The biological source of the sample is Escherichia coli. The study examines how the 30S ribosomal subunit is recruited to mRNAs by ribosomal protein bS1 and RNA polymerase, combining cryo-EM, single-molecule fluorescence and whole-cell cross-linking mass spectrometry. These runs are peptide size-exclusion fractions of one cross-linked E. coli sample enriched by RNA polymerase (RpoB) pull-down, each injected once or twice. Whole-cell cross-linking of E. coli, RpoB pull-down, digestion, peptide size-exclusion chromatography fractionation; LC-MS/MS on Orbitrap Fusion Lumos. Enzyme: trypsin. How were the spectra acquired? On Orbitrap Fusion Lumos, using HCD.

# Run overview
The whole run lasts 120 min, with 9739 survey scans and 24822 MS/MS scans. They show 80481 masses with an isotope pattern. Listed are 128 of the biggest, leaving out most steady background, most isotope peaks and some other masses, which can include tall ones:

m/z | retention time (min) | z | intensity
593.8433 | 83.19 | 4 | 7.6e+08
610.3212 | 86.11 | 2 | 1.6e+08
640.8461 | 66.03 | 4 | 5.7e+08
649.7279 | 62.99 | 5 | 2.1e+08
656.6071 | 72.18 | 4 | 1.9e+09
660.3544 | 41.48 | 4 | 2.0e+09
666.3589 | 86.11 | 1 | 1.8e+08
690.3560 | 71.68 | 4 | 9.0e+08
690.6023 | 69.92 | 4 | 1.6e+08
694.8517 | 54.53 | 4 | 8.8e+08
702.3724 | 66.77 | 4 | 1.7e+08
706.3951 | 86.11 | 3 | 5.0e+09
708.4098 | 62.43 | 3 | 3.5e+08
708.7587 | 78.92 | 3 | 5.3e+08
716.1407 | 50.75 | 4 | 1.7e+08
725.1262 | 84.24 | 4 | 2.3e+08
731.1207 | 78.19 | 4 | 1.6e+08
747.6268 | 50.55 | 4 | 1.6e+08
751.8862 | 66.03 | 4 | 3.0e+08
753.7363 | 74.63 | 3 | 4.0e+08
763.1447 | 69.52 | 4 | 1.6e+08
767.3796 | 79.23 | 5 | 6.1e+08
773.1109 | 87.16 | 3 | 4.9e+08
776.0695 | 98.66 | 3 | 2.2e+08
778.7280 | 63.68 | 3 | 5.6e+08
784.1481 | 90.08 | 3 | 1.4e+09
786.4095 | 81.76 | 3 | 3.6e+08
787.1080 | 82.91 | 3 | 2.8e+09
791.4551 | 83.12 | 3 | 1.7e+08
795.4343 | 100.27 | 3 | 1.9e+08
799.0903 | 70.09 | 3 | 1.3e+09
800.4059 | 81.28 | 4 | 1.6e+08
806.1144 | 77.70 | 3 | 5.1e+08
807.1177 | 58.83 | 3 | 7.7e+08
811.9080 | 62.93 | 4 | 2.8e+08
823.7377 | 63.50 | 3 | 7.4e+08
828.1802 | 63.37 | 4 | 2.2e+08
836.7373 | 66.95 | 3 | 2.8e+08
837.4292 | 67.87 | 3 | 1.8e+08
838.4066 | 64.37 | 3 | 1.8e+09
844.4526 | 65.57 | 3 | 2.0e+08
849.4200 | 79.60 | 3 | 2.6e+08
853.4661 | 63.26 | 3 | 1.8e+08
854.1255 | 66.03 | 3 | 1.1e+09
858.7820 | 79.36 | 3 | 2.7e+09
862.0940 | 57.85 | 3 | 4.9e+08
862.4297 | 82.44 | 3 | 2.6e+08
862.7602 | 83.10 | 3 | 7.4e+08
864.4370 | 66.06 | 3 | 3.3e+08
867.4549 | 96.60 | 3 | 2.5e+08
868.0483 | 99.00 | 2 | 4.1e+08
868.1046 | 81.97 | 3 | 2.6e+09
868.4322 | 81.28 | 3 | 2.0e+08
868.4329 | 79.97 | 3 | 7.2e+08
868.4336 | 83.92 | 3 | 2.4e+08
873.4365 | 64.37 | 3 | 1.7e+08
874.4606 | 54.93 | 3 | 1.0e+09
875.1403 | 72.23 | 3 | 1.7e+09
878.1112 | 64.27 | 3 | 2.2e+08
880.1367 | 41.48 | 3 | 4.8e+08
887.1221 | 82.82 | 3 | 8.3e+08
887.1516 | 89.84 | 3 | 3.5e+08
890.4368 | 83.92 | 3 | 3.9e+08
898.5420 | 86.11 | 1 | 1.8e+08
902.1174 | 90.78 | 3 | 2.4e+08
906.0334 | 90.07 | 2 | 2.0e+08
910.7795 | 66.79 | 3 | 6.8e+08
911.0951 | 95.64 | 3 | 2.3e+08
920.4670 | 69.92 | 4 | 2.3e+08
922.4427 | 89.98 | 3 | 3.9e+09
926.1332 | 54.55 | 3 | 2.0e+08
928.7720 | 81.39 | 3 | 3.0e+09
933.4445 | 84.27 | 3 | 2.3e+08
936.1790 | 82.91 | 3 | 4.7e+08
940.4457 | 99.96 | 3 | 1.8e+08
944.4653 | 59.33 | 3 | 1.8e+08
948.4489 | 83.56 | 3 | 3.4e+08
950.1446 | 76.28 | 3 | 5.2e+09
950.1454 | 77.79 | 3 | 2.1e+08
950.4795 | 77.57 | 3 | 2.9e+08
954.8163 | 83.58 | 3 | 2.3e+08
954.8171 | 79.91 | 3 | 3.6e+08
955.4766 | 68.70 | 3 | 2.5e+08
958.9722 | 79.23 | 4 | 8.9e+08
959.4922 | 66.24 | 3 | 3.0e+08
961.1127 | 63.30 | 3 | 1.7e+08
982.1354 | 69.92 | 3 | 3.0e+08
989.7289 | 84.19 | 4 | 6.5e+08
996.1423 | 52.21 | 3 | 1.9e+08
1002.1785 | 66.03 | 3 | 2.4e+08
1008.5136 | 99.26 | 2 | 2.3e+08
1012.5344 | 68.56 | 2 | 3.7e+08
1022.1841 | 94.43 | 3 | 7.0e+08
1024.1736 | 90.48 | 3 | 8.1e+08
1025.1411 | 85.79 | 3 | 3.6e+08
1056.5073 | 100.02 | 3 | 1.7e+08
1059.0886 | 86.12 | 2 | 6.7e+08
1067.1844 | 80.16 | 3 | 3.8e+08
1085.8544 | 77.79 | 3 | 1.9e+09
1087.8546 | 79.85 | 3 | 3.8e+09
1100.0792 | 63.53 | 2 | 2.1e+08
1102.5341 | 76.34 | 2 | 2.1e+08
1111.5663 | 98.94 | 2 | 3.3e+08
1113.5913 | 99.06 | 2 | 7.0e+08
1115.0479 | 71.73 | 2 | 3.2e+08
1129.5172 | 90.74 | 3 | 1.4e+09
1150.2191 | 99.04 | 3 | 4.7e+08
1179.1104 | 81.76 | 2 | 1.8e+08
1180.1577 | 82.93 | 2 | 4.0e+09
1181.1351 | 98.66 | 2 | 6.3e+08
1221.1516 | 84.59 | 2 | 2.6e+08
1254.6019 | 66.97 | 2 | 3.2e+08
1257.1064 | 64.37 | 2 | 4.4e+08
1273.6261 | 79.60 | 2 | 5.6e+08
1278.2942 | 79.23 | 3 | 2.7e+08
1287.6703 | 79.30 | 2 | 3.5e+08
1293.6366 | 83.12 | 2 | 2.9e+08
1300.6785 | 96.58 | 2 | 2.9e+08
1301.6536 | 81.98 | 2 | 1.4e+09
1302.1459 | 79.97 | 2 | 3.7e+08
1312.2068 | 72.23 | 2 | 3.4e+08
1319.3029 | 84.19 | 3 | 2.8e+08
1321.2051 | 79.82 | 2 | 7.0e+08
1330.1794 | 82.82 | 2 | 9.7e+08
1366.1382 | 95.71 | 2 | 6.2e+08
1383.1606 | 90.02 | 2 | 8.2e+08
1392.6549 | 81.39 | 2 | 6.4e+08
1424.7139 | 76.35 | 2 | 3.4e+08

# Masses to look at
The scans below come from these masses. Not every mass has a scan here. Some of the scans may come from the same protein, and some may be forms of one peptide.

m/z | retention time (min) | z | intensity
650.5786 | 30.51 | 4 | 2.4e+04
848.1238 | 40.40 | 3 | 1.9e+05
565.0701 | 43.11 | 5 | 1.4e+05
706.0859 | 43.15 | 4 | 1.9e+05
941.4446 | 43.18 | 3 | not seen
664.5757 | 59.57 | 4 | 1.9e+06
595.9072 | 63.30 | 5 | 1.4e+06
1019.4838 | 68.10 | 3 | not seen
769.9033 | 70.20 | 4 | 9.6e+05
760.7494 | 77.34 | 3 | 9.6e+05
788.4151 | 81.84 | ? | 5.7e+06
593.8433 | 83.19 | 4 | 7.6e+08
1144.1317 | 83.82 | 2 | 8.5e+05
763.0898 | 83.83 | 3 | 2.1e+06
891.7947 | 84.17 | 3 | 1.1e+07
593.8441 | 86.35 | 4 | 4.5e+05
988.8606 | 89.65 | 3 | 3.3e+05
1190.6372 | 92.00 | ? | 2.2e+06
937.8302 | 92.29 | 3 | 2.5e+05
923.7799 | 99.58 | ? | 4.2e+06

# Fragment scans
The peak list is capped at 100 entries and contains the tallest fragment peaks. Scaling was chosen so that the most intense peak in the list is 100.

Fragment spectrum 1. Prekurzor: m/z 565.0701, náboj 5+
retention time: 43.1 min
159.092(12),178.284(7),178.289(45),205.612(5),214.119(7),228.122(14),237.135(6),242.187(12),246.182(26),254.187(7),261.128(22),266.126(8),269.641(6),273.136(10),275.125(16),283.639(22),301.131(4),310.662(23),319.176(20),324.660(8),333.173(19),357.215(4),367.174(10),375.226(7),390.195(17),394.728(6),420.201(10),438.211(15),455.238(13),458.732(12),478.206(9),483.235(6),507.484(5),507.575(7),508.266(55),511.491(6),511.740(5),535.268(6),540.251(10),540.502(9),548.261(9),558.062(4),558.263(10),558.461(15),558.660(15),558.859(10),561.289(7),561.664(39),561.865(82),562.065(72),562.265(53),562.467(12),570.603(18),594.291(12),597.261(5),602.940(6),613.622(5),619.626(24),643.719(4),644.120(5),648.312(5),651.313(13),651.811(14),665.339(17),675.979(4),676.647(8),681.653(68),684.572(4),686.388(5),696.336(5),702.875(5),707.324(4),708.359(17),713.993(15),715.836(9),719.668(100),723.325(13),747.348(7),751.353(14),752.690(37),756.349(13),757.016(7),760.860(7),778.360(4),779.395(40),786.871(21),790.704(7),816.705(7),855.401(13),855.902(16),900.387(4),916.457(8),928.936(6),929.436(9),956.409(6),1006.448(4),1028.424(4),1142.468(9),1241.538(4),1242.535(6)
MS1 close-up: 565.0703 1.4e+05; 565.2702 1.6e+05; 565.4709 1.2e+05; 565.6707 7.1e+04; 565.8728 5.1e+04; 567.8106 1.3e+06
Identified fragments:
246.182 y(2)
375.226 y(3)
561.289 y(5)
708.359 y(6)
916.457 y(8)
458.732 y(8)++
508.266 y(9)++
594.291 y(11)++
651.313 y(12)++
715.836 y(13)++
751.353 y(14)++
786.871 y(15)++
855.401 y(16)++
570.603 y(16)+++
928.936 y(17)++
619.626 y(17)+++
719.668 y(19)+++
752.690 y(20)+++
266.126 b(3)
367.174 b(4)
438.211 b(5)
283.639 b(6)++
665.339 b(7)
333.173 b(7)++
390.195 b(8)++
483.235 b(9)++
696.336 b(13)++
760.860 b(14)++
507.575 b(14)+++
602.940 b(17)+++
681.653 b(19)+++
357.215 y(3)-H2O
707.324 y(13)-NH3++
778.360 y(15)-NH3++
420.201 b(5)-H2O
548.261 b(6)-H2O
275.125 b(6)-NH3++
648.312 b(7)-NH3
324.660 b(7)-NH3++
651.811 b(12)-H2O++
561.664 prec-NH3^5
214.119 int. VN
237.135 int. VH
273.136 int. NW-CO
301.131 int. NW
159.092 Imm-W
561.865 prec-NH3^5 isotope
562.065 prec-NH3^5 2nd isotope
562.265 prec-NH3^5 3rd isotope
855.902 y(16)++ isotope
929.436 y(17)++ isotope
Sequences that fit:
1. AGHTAQVNWFHAAENGDVHAFADEVK [very strong]
From: Flavohemoprotein (hmp, Q7ABK6)

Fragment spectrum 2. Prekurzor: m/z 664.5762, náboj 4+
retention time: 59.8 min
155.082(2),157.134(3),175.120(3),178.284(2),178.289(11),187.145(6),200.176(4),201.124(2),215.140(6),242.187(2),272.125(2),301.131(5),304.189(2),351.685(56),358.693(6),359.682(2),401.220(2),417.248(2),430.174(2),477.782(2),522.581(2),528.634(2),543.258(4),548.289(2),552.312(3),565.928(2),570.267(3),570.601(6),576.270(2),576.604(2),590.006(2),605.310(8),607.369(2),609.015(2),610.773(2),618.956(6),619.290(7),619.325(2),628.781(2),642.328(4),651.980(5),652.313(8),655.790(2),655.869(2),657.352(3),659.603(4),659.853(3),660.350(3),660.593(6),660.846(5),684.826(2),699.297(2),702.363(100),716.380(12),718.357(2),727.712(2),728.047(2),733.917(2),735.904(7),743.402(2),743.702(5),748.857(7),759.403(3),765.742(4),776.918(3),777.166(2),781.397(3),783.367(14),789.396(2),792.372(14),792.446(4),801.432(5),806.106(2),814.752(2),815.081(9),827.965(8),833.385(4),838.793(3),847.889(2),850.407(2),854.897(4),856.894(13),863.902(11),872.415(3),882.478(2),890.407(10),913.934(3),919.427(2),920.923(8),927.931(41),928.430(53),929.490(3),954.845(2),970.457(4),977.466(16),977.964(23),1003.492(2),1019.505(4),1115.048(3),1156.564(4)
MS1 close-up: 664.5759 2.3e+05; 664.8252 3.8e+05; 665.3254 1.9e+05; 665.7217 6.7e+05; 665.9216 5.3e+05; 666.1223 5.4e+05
Identified fragments: -
Sequences that fit: not identified

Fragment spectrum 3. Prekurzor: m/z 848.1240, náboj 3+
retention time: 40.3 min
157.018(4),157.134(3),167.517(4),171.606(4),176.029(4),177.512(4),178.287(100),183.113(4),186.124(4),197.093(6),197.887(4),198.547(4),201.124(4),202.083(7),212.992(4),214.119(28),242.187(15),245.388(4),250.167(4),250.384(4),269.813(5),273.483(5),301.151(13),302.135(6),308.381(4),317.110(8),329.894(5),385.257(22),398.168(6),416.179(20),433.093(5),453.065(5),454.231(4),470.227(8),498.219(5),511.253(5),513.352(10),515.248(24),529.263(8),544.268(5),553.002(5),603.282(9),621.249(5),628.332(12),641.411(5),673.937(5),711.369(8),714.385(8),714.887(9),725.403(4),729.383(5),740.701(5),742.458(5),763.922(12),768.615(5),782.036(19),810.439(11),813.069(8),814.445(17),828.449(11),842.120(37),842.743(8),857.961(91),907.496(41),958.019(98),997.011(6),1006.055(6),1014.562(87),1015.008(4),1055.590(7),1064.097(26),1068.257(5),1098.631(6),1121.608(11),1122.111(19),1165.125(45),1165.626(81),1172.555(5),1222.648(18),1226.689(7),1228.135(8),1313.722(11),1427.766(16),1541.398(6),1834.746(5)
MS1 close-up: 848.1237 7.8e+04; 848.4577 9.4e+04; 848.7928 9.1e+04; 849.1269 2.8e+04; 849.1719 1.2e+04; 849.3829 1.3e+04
Identified fragments: -
Sequences that fit: unknown

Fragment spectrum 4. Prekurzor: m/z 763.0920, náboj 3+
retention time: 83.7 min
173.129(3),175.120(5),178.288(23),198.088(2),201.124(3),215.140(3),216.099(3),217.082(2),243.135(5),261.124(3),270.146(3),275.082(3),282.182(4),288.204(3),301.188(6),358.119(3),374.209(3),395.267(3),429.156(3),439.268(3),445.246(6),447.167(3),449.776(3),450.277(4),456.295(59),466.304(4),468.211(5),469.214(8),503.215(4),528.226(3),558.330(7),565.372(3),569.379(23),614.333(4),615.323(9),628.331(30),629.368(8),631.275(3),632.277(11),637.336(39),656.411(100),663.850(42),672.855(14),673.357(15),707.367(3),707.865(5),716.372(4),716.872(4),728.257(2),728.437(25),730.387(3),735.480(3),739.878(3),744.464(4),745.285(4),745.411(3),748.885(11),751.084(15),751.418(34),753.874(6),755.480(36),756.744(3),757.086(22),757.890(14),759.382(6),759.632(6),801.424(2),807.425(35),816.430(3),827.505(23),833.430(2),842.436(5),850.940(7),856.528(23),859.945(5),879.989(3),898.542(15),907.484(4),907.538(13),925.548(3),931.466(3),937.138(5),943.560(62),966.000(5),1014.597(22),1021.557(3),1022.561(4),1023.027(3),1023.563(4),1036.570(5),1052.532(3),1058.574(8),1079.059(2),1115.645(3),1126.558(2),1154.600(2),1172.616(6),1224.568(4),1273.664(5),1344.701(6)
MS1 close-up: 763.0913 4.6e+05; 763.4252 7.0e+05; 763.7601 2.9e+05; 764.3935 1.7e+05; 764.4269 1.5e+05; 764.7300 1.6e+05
Identified fragments:
175.120 y(1)
288.204 y(2)
456.295 y(4)
569.379 y(5)
656.411 y(6)
755.480 y(7)
856.528 y(8)
943.560 y(9)
1014.597 y(10)
1115.645 y(11)
261.124 b(2)
374.209 b(3)
445.246 b(4)
558.330 b(5)
629.368 b(6)
728.437 b(7)
827.505 b(8)
898.542 b(9)
1058.574 b(10)
1172.616 b(11)
1273.664 b(12)
1344.701 b(13)
439.268 y(4)-NH3
925.548 y(9)-H2O
1154.600 b(11)-H2O
757.086 prec-H2O+++
173.129 int. TV-CO
198.088 int. NT-H2O
201.124 int. TV
216.099 int. NT
275.082 int. C[+57.0215]N
282.182 int. PLA
395.267 int. PLAL
447.167 int. AC[+57.0215]NT
466.304 int. PLALA
565.372 int. PLALAV
Sequences that fit:
1. YPLALAVVAC[+57.0215]NTASTVSLPALR [strong]
From: Glutamate racemase (murI, P63633)

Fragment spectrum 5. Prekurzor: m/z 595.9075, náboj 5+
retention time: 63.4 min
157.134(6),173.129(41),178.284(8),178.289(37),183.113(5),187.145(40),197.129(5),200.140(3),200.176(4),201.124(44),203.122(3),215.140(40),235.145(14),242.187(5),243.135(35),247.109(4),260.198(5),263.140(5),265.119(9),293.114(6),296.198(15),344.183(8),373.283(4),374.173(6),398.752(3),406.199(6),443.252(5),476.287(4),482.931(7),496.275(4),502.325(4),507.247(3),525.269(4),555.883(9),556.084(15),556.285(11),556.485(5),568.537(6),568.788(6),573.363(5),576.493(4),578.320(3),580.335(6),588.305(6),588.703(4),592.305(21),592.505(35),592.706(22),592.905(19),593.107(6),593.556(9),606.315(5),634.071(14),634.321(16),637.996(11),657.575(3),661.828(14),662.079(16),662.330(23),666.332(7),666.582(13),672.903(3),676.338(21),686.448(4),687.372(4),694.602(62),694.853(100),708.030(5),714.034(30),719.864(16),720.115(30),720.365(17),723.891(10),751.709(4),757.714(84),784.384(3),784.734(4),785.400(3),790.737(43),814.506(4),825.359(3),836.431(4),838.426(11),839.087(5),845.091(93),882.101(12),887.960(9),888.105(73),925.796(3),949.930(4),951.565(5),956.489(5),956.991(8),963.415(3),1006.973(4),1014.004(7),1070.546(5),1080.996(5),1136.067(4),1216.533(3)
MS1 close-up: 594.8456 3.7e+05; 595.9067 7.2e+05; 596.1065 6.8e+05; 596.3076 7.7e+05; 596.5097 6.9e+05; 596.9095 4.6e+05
Identified fragments:
260.198 y(2)
373.283 y(3)
187.145 y(3)++
502.325 y(4)
573.363 y(5)
686.448 y(6)
814.506 y(7)
951.565 y(8)
476.287 y(8)++
580.335 y(10)++
723.891 y(13)++
482.931 y(13)+++
838.426 y(15)++
887.960 y(16)++
592.305 y(16)+++
956.489 y(17)++
637.996 y(17)+++
1014.004 y(18)++
676.338 y(18)+++
1070.546 y(19)++
714.034 y(19)+++
1136.067 y(20)++
757.714 y(20)+++
790.737 y(21)+++
845.091 y(22)+++
888.105 y(23)+++
925.796 y(24)+++
555.883 y(24)^5
201.124 b(2)
443.252 b(4)
606.315 b(5)
836.431 b(7)
242.187 y(2)-H2O
398.752 y(7)-H2O++
183.113 b(2)-H2O
296.198 b(3)-H2O
588.305 b(5)-H2O
687.372 b(6)-H2O
173.129 a(2)
578.320 a(5)
592.505 prec-NH3^5
197.129 int. TI-H2O
215.140 int. TI
235.145 int. YV-CO
243.135 int. IE
263.140 int. YV
265.119 int. EY-CO
293.114 int. EY
344.183 int. TIE
406.199 int. IEY
507.247 int. TIEY
556.084 y(24)^5 isotope
556.285 y(24)^5 2nd isotope
556.485 y(24)^5 3rd isotope
592.706 prec-NH3^5 isotope
592.905 prec-NH3^5 2nd isotope
593.107 prec-NH3^5 3rd isotope
956.991 y(17)++ isotope
Sequences that fit:
1. VTIEYVMLDHVNDGTEHAHQLAELLK [very strong]
From: Dual-specificity RNA methyltransferase RlmN (rlmN, Q8XAA4)

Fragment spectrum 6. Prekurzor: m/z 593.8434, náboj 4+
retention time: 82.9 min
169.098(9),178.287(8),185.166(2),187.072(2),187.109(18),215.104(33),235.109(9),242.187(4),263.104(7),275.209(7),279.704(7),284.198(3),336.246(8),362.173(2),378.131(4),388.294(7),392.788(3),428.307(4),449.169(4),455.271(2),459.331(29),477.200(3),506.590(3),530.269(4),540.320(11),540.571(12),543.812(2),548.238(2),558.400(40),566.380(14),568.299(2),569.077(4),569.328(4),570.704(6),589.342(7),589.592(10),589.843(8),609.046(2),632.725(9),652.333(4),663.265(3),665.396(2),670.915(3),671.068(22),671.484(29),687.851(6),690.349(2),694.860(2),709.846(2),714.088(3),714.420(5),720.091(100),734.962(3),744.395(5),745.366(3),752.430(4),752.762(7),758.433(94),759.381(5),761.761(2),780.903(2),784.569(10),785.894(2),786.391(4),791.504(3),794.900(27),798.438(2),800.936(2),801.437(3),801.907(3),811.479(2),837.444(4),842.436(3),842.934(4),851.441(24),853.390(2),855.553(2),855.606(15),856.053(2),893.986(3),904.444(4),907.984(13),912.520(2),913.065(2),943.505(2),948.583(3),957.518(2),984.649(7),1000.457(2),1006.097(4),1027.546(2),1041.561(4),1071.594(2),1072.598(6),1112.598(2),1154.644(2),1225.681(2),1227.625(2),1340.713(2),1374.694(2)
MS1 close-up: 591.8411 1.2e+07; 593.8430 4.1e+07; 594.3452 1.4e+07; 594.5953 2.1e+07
Identified fragments: -
Sequences that fit: no reliable match

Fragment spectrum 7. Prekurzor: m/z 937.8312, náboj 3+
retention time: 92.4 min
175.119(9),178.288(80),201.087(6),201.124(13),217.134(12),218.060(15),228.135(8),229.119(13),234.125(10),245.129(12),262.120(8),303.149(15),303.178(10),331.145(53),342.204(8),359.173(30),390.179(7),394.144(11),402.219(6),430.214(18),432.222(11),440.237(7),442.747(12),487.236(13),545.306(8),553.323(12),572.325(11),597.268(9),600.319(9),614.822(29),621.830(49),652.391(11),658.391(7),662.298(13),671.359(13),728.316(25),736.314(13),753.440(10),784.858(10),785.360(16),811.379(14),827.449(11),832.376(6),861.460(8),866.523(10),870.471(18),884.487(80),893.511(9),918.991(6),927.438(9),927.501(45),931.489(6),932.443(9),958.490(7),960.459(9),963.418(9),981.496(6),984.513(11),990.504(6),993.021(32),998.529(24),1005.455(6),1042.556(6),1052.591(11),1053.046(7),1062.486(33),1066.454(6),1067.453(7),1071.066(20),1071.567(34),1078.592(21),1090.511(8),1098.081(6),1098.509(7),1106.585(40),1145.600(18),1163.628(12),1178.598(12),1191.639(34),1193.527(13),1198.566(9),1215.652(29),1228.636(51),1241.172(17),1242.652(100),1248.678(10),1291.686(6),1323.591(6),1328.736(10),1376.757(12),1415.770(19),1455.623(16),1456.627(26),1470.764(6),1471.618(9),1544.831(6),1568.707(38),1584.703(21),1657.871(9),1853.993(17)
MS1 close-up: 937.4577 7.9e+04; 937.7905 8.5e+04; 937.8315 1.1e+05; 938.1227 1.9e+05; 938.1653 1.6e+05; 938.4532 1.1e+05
Identified fragments:
175.119 y(1)
440.237 y(3)
553.323 y(4)
652.391 y(5)
753.440 y(6)
866.523 y(7)
1052.591 y(9)
1215.652 y(10)
1328.736 y(11)
1415.770 y(12)
1657.871 y(14)
1853.993 y(16)
927.501 y(16)++
993.021 y(17)++
1042.556 y(18)++
1071.066 y(19)++
1106.585 y(20)++
1191.639 y(22)++
1241.172 y(23)++
884.487 y(25)+++
218.060 b(2)
331.145 b(3)
430.214 b(4)
487.236 b(5)
600.319 b(6)
671.359 b(7)
827.449 b(9)
958.490 b(10)
918.991 y(16)-NH3++
984.513 y(17)-NH3++
1098.081 y(20)-NH3++
303.149 a(3)
402.219 a(4)
572.325 a(6)
228.135 int. AGV
1071.567 y(19)++ isotope
Sequences that fit:
1. C[+57.0215]GIVGIAGVMPVNQSIYDALTVLQHR [very strong]
From: Amidophosphoribosyltransferase (purF, P0AG16)
Probable co-eluting peptide: NFQFASHMVM[+15.9949]FDLPFNPDLLEQR, charge 3, m/z 938.12; its peaks: b(2) 262.120, y(2) 303.178, b(3) 390.179, y(3) 432.222, y(4) 545.306, y(5) 658.391, b(7) 832.376, y(7) 870.471, b(8) 963.418, b(9) 1062.486, y(10) 1228.636, b(12) 1471.618, b(13) 1584.703

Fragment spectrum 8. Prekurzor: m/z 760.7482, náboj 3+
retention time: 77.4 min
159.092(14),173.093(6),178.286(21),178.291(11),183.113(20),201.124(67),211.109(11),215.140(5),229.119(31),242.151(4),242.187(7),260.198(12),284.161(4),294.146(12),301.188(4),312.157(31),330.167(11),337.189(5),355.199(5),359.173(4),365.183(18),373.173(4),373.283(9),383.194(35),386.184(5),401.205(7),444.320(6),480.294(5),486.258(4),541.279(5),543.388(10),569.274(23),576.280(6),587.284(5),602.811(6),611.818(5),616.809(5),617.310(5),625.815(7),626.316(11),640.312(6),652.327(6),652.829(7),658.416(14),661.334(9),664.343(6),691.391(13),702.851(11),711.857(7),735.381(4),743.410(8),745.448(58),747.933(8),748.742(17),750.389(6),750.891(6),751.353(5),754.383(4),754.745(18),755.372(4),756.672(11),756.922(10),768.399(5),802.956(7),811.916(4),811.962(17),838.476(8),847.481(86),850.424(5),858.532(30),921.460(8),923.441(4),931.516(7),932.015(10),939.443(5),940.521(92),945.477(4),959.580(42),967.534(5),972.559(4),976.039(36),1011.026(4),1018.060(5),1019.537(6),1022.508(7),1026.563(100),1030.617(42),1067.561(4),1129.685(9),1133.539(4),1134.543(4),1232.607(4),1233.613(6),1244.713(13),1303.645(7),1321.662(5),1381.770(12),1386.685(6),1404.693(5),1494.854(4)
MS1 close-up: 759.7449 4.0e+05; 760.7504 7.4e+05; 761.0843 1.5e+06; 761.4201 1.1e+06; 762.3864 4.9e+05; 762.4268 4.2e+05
Identified fragments:
260.198 y(2)
373.283 y(3)
444.320 y(4)
543.388 y(5)
658.416 y(6)
745.448 y(7)
858.532 y(8)
959.580 y(9)
480.294 y(9)++
1030.617 y(10)
1129.685 y(11)
1244.713 y(12)
1381.770 y(13)
691.391 y(13)++
1494.854 y(14)
747.933 y(14)++
811.962 y(15)++
847.481 y(16)++
940.521 y(17)++
976.039 y(18)++
1026.563 y(19)++
229.119 b(2)
330.167 b(3)
401.205 b(4)
587.284 b(5)
576.280 b(10)++
625.815 b(11)++
1321.662 b(12)
661.334 b(12)++
711.857 b(13)++
768.399 b(14)++
811.916 b(15)++
1011.026 b(19)++
1067.561 b(20)++
242.187 y(2)-H2O
802.956 y(15)-H2O++
838.476 y(16)-H2O++
931.516 y(17)-H2O++
932.015 y(17)-NH3++
967.534 y(18)-NH3++
1018.060 y(19)-NH3++
211.109 b(2)-H2O
312.157 b(3)-H2O
383.194 b(4)-H2O
569.274 b(5)-H2O
640.312 b(6)-H2O
1133.539 b(10)-H2O
1232.607 b(11)-H2O
616.809 b(11)-H2O++
1303.645 b(12)-H2O
652.327 b(12)-H2O++
1404.693 b(13)-H2O
702.851 b(13)-H2O++
945.477 b(18)-H2O++
201.124 a(2)
754.745 prec-H2O+++
173.093 int. TA
215.140 int. TL
242.151 int. QL
359.173 int. TAW
373.173 int. SDVA
386.184 int. WAQ
159.092 Imm-W
617.310 b(11)-H2O++ isotope
626.316 b(11)++ isotope
652.829 b(12)-H2O++ isotope
1134.543 b(10)-H2O isotope
1233.613 b(11)-H2O isotope
Sequences that fit:
1. EVTAWAQLHDVATLSDVALLK [very strong]
From: Putative transposase InsL for insertion sequence element IS186A (insL1, P0CF91)

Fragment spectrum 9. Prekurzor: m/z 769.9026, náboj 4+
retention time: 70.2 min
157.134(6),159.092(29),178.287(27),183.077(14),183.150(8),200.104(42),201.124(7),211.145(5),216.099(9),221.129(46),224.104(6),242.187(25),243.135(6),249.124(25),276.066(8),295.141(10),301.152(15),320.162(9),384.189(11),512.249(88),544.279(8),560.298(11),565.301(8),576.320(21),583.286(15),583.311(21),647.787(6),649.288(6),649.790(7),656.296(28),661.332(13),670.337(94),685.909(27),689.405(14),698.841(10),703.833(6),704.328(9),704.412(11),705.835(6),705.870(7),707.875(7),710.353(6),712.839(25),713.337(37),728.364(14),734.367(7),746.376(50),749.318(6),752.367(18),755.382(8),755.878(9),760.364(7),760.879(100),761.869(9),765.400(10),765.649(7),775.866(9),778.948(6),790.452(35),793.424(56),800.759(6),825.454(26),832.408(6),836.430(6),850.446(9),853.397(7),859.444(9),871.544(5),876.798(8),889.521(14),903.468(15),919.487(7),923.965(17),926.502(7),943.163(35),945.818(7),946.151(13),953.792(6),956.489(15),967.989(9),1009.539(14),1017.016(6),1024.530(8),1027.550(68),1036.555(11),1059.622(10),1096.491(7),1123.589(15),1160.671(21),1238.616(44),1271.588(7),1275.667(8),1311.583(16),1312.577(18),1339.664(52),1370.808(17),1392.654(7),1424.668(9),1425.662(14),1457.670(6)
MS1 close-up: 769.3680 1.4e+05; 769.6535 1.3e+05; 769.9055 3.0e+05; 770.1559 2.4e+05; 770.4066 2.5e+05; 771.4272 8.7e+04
Identified fragments:
871.544 y(7)
1059.622 y(9)
1160.671 y(10)
1370.808 y(12)
685.909 y(12)++
778.948 y(13)++
800.759 y(21)+++
876.798 y(23)+++
919.487 y(24)+++
943.163 y(25)+++
249.124 b(2)
320.162 b(3)
760.364 b(14)++
853.397 b(15)++
221.129 a(2)
765.400 prec-NH3++++
159.092 Imm-W
765.649 prec-NH3++++ isotope
Sequences that fit:
1. TFAQDLTNQKGEDAWPITSTTFILIHK selected as M+1 [moderate]
From: Phosphate-binding protein PstS (pstS, P0AG82), if the peptide is right

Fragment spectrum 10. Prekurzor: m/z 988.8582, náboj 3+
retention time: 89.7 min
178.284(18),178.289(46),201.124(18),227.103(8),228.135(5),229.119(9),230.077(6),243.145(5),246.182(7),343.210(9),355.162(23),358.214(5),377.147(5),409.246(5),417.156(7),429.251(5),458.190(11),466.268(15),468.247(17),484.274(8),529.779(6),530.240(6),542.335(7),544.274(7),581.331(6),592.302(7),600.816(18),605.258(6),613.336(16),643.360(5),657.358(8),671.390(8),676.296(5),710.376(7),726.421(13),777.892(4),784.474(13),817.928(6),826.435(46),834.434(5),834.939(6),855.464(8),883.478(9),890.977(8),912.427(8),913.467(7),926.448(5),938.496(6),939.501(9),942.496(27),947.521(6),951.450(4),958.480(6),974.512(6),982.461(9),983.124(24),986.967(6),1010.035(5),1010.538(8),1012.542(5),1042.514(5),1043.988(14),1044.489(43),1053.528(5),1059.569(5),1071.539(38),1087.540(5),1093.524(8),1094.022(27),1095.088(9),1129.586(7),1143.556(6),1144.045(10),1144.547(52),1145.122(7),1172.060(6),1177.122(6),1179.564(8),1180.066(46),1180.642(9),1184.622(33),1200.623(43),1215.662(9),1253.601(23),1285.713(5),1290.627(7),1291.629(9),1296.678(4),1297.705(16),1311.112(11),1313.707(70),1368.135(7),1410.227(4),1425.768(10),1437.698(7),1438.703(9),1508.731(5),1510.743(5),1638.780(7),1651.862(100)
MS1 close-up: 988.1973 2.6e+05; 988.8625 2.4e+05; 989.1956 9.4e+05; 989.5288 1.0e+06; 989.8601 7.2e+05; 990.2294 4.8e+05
Identified fragments:
246.182 y(2)
409.246 y(3)
466.268 y(4)
613.336 y(5)
726.421 y(6)
855.464 y(7)
942.496 y(8)
1071.539 y(9)
1184.622 y(10)
1297.705 y(11)
1425.768 y(12)
1651.862 y(14)
826.435 y(14)++
243.145 b(2)
671.390 b(6)
784.474 b(7)
529.779 b(9)++
1129.586 b(10)
1200.623 b(11)
600.816 b(11)++
1313.707 b(12)
657.358 b(12)++
834.434 b(15)++
890.977 b(16)++
947.521 b(17)++
1053.528 y(9)-H2O
817.928 y(14)-NH3++
592.302 b(11)-NH3++
1296.678 b(12)-NH3
1285.713 a(12)
227.103 int. PE
228.135 int. IN
355.162 int. PEQ
358.214 int. PFI
417.156 int. NC[+57.0215]AA
429.251 int. PFIA
468.247 int. IPEQ
542.335 int. PFIAI
581.331 int. PEQLL
710.376 int. PEQLLE
834.939 b(15)++ isotope
Sequences that fit:
1. NKPFIAINC[+57.0215]AAIPEQLLESELFGYVK [very strong]
From: Putative uric acid sigma-54-dependent transcriptional regulator UacR (uacR, Q46802)

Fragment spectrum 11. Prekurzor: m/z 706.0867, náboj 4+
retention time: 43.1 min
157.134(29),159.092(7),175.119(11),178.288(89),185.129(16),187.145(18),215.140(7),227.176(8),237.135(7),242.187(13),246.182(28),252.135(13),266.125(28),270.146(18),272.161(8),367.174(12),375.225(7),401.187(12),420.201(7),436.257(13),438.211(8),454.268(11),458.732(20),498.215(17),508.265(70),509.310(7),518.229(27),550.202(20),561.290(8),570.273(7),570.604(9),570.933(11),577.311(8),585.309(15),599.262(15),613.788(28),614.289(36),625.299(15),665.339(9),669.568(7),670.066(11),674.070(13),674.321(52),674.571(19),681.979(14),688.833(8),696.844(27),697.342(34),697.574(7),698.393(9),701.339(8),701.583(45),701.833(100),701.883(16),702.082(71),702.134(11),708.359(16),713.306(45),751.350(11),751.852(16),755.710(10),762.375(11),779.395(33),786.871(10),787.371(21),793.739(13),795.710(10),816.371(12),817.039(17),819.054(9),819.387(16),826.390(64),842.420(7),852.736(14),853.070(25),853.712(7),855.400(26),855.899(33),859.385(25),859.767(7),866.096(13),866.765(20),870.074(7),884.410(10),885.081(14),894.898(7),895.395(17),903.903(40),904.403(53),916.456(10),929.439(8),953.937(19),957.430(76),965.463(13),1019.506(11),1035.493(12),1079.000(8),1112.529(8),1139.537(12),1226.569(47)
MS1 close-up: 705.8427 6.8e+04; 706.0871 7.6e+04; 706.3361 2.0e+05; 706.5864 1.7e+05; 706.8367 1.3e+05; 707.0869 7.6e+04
The same neutral mass as scan 1, at another charge and at about the same time. Recurring here: that scan's y(6), y(8), y(8)++, y(9)++, y(14)++, y(15)++, y(16)++ and y(16)+++.
Identified fragments:
246.182 y(2)
375.225 y(3)
561.290 y(5)
708.359 y(6)
916.456 y(8)
458.732 y(8)++
508.265 y(9)++
751.350 y(14)++
786.871 y(15)++
855.400 y(16)++
570.604 y(16)+++
1079.000 y(19)++
819.054 y(22)+++
852.736 y(23)+++
674.070 y(24)++++
266.125 b(3)
367.174 b(4)
438.211 b(5)
665.339 b(7)
965.463 b(9)
1112.529 b(10)
625.299 b(11)++
903.903 b(17)++
816.371 b(23)+++
859.385 b(24)+++
762.375 y(7)-NH3
420.201 b(5)-H2O
751.852 b(14)-H2O++
894.898 b(17)-H2O++
895.395 b(17)-NH3++
701.583 prec-H2O++++
701.833 prec-NH3++++
159.092 Imm-W
702.082 prec-NH3++++ isotope
819.387 y(22)+++ isotope
853.070 y(23)+++ isotope
855.899 y(16)++ isotope
904.403 b(17)++ isotope
Sequences that fit:
1. AGHTAQVNWFHAAENGDVHAFADEVK [very strong]
From: Flavohemoprotein (hmp, Q7ABK6)

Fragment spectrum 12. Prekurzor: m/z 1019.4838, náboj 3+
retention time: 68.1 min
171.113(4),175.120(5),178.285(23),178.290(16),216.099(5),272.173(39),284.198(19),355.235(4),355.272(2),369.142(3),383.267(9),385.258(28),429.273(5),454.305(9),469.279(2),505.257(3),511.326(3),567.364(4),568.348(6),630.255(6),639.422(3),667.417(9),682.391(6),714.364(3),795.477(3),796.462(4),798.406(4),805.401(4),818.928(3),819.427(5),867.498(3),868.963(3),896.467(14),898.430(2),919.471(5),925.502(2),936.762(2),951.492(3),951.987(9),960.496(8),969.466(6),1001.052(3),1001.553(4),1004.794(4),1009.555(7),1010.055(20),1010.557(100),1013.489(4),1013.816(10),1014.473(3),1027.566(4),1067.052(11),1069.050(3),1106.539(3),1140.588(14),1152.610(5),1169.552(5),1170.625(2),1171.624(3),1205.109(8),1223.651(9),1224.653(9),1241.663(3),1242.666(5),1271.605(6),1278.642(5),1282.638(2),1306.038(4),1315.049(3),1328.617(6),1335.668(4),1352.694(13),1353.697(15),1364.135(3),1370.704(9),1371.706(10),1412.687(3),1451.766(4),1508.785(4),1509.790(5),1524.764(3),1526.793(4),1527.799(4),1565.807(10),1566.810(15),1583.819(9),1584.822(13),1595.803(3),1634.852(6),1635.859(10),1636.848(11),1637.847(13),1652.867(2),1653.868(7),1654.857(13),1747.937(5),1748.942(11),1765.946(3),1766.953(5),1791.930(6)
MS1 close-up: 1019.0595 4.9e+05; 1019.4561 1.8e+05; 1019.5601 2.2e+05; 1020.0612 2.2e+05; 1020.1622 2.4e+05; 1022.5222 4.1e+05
Identified fragments:
175.120 y(1)
505.257 y(4)
798.406 y(7)
1169.552 y(10)
1282.638 y(11)
1524.764 y(13)
1595.803 y(14)
1791.930 y(16)
896.467 y(16)++
960.496 y(17)++
1067.052 y(19)++
1140.588 y(20)++
1205.109 y(21)++
1278.642 y(22)++
1335.668 y(23)++
951.492 y(17)-H2O++
951.987 y(17)-NH3++
369.142 b(4)-H2O
630.255 b(6)-H2O
1013.489 prec-H2O+++
1013.816 prec-NH3+++
Sequences that fit:
1. EEGANFEFNVQPVALELNEQGHVC[+57.0215]GIR [strong]
From: Putative oxidoreductase AegA (aegA, P37127)

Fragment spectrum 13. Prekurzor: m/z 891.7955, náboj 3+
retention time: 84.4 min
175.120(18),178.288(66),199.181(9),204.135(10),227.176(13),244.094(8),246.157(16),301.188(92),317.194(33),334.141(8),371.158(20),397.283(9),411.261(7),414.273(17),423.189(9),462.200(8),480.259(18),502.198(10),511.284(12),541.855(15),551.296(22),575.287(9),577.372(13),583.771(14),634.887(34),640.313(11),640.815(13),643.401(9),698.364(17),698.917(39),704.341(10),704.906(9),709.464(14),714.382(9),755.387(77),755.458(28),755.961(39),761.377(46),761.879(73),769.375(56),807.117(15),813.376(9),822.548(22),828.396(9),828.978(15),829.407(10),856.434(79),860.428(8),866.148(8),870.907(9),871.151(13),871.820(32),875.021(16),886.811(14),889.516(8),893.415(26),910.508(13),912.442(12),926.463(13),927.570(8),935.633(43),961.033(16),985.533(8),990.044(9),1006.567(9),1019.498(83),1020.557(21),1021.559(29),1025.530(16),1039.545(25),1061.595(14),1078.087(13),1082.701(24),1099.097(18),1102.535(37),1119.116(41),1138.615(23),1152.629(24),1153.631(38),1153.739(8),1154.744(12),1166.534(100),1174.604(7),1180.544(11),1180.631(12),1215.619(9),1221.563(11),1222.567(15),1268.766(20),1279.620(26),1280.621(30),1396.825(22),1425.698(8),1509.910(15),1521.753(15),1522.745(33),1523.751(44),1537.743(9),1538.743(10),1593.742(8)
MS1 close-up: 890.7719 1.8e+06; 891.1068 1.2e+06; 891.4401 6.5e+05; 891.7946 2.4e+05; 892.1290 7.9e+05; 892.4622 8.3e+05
Identified fragments: -
Sequences that fit: unknown
Part of the spectrum fits: ILGLKPTVIFADQIM[+15.9949]YTGFAYAAR, charge 3, m/z 892.48; its peaks: y(1) 175.120, b(2) 227.176, y(2) 246.157, y(3) 317.194, b(4) 397.283, y(4) 480.259, y(5) 551.296, y(6) 698.364, y(7) 755.387, b(8) 822.548, y(8) 856.434, b(9) 935.633, y(9) 1019.498, b(10) 1082.701, b(11) 1153.739, y(10) 1166.534, b(12) 1268.766, y(11) 1279.620, b(13) 1396.825, b(14) 1509.910, y(14) 1593.742

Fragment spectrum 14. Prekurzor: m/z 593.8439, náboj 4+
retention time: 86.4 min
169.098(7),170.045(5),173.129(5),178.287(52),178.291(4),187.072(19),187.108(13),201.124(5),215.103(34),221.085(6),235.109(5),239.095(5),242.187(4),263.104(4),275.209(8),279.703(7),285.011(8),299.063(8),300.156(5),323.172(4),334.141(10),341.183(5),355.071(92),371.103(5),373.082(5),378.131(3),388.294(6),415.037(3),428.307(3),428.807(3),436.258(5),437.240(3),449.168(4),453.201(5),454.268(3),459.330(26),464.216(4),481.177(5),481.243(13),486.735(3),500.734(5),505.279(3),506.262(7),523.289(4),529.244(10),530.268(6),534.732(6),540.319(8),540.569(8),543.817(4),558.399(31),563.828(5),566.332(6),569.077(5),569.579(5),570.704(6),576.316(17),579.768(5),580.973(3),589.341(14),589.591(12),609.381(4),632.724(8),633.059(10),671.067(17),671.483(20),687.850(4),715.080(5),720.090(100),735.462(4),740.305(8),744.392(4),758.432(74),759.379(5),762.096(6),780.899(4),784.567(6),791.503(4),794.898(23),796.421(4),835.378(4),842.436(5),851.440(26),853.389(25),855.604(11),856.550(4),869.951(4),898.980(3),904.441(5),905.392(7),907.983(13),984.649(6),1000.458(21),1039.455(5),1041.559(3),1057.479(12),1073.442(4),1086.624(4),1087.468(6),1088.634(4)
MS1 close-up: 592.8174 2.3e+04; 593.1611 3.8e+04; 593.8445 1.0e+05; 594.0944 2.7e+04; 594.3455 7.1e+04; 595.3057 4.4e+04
Identified fragments: -
Sequences that fit: unidentified

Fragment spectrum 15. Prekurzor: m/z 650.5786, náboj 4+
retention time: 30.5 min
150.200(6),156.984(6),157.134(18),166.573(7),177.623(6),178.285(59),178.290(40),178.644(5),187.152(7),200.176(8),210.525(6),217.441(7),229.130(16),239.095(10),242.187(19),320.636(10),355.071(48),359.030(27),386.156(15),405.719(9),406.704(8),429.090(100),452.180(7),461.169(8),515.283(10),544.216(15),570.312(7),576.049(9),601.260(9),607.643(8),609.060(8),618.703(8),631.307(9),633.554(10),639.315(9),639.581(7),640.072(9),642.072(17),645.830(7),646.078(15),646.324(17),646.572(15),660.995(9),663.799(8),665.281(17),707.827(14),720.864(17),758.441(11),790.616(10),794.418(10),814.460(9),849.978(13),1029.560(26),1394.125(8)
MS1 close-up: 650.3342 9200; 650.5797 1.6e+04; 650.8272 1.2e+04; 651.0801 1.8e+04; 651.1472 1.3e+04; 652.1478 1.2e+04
Identified fragments:
1029.560 y(11)
515.283 y(11)++
320.636 b(5)++
386.156 b(6)++
544.216 b(9)++
665.281 b(11)++
646.078 prec-H2O++++
646.324 prec-NH3++++
646.572 prec-NH3++++ isotope
Sequences that fit:
1. C[+57.0215]REHGMMANIEIKPTTGTGPLTGK [weak]
From: Glycerophosphodiester phosphodiesterase, cytoplasmic (ugpQ, P10908), if the peptide is right

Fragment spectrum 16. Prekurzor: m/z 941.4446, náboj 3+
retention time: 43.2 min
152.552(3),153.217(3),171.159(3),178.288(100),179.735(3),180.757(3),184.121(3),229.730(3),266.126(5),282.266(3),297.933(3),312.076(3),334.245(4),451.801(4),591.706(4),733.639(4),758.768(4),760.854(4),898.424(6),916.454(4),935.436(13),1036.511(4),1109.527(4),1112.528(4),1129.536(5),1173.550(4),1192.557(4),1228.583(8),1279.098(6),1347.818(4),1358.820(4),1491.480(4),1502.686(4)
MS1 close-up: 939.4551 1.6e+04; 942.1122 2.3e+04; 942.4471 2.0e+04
Identified fragments:
916.454 y(8)
1502.686 y(14)
1228.583 y(22)++
1279.098 y(23)++
266.126 b(3)
1112.528 b(10)
760.854 b(14)++
935.436 prec-H2O+++
Sequences that fit:
1. AGHTAQVNWFHAAEN[+0.9840]GDVHAFADEVK [very weak]
2. AGHTAQVNWFHAAENGDVHAFADEVK selected as M+1 [very weak]
A deamidated peptide is hard to tell from a heavier isotope of the unmodified one.
From: Flavohemoprotein (hmp, Q7ABK6), if the peptide is right

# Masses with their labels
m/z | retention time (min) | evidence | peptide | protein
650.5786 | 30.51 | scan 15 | C[+57.0215]REHGMMANIEIKPTTGTGPLTGK (uncertain) | ugpQ, if the peptide is right
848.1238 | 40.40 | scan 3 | not assigned | -
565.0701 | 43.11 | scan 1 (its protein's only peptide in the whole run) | AGHTAQVNWFHAAENGDVHAFADEVK | hmp (rests on one peptide)
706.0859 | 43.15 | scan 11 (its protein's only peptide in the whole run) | AGHTAQVNWFHAAENGDVHAFADEVK | hmp (rests on one peptide)
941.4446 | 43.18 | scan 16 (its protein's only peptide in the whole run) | AGHTAQVNWFHAAEN[+0.9840]GDVHAFADEVK (only a guess) | hmp, if the peptide is right (rests on one peptide)
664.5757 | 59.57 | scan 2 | not assigned | -
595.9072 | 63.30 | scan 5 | VTIEYVMLDHVNDGTEHAHQLAELLK | rlmN
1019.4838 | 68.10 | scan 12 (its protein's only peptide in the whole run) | EEGANFEFNVQPVALELNEQGHVC[+57.0215]GIR | aegA (rests on one peptide)
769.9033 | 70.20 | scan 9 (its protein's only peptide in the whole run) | TFAQDLTNQKGEDAWPITSTTFILIHK selected as M+1 (uncertain) | pstS, if the peptide is right (rests on one peptide)
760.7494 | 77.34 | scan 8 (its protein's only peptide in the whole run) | EVTAWAQLHDVATLSDVALLK | insL1 (rests on one peptide)
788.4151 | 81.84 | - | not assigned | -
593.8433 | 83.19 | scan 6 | not assigned | -
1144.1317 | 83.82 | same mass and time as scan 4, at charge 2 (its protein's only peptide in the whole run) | YPLALAVVAC[+57.0215]NTASTVSLPALR | murI (rests on one peptide)
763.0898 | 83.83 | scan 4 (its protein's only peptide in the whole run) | YPLALAVVAC[+57.0215]NTASTVSLPALR | murI (rests on one peptide)
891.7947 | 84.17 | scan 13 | not assigned | -
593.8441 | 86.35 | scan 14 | not assigned | -
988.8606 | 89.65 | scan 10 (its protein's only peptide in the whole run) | NKPFIAINC[+57.0215]AAIPEQLLESELFGYVK | uacR (rests on one peptide)
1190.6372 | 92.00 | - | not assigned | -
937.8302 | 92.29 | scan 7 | C[+57.0215]GIVGIAGVMPVNQSIYDALTVLQHR | purF
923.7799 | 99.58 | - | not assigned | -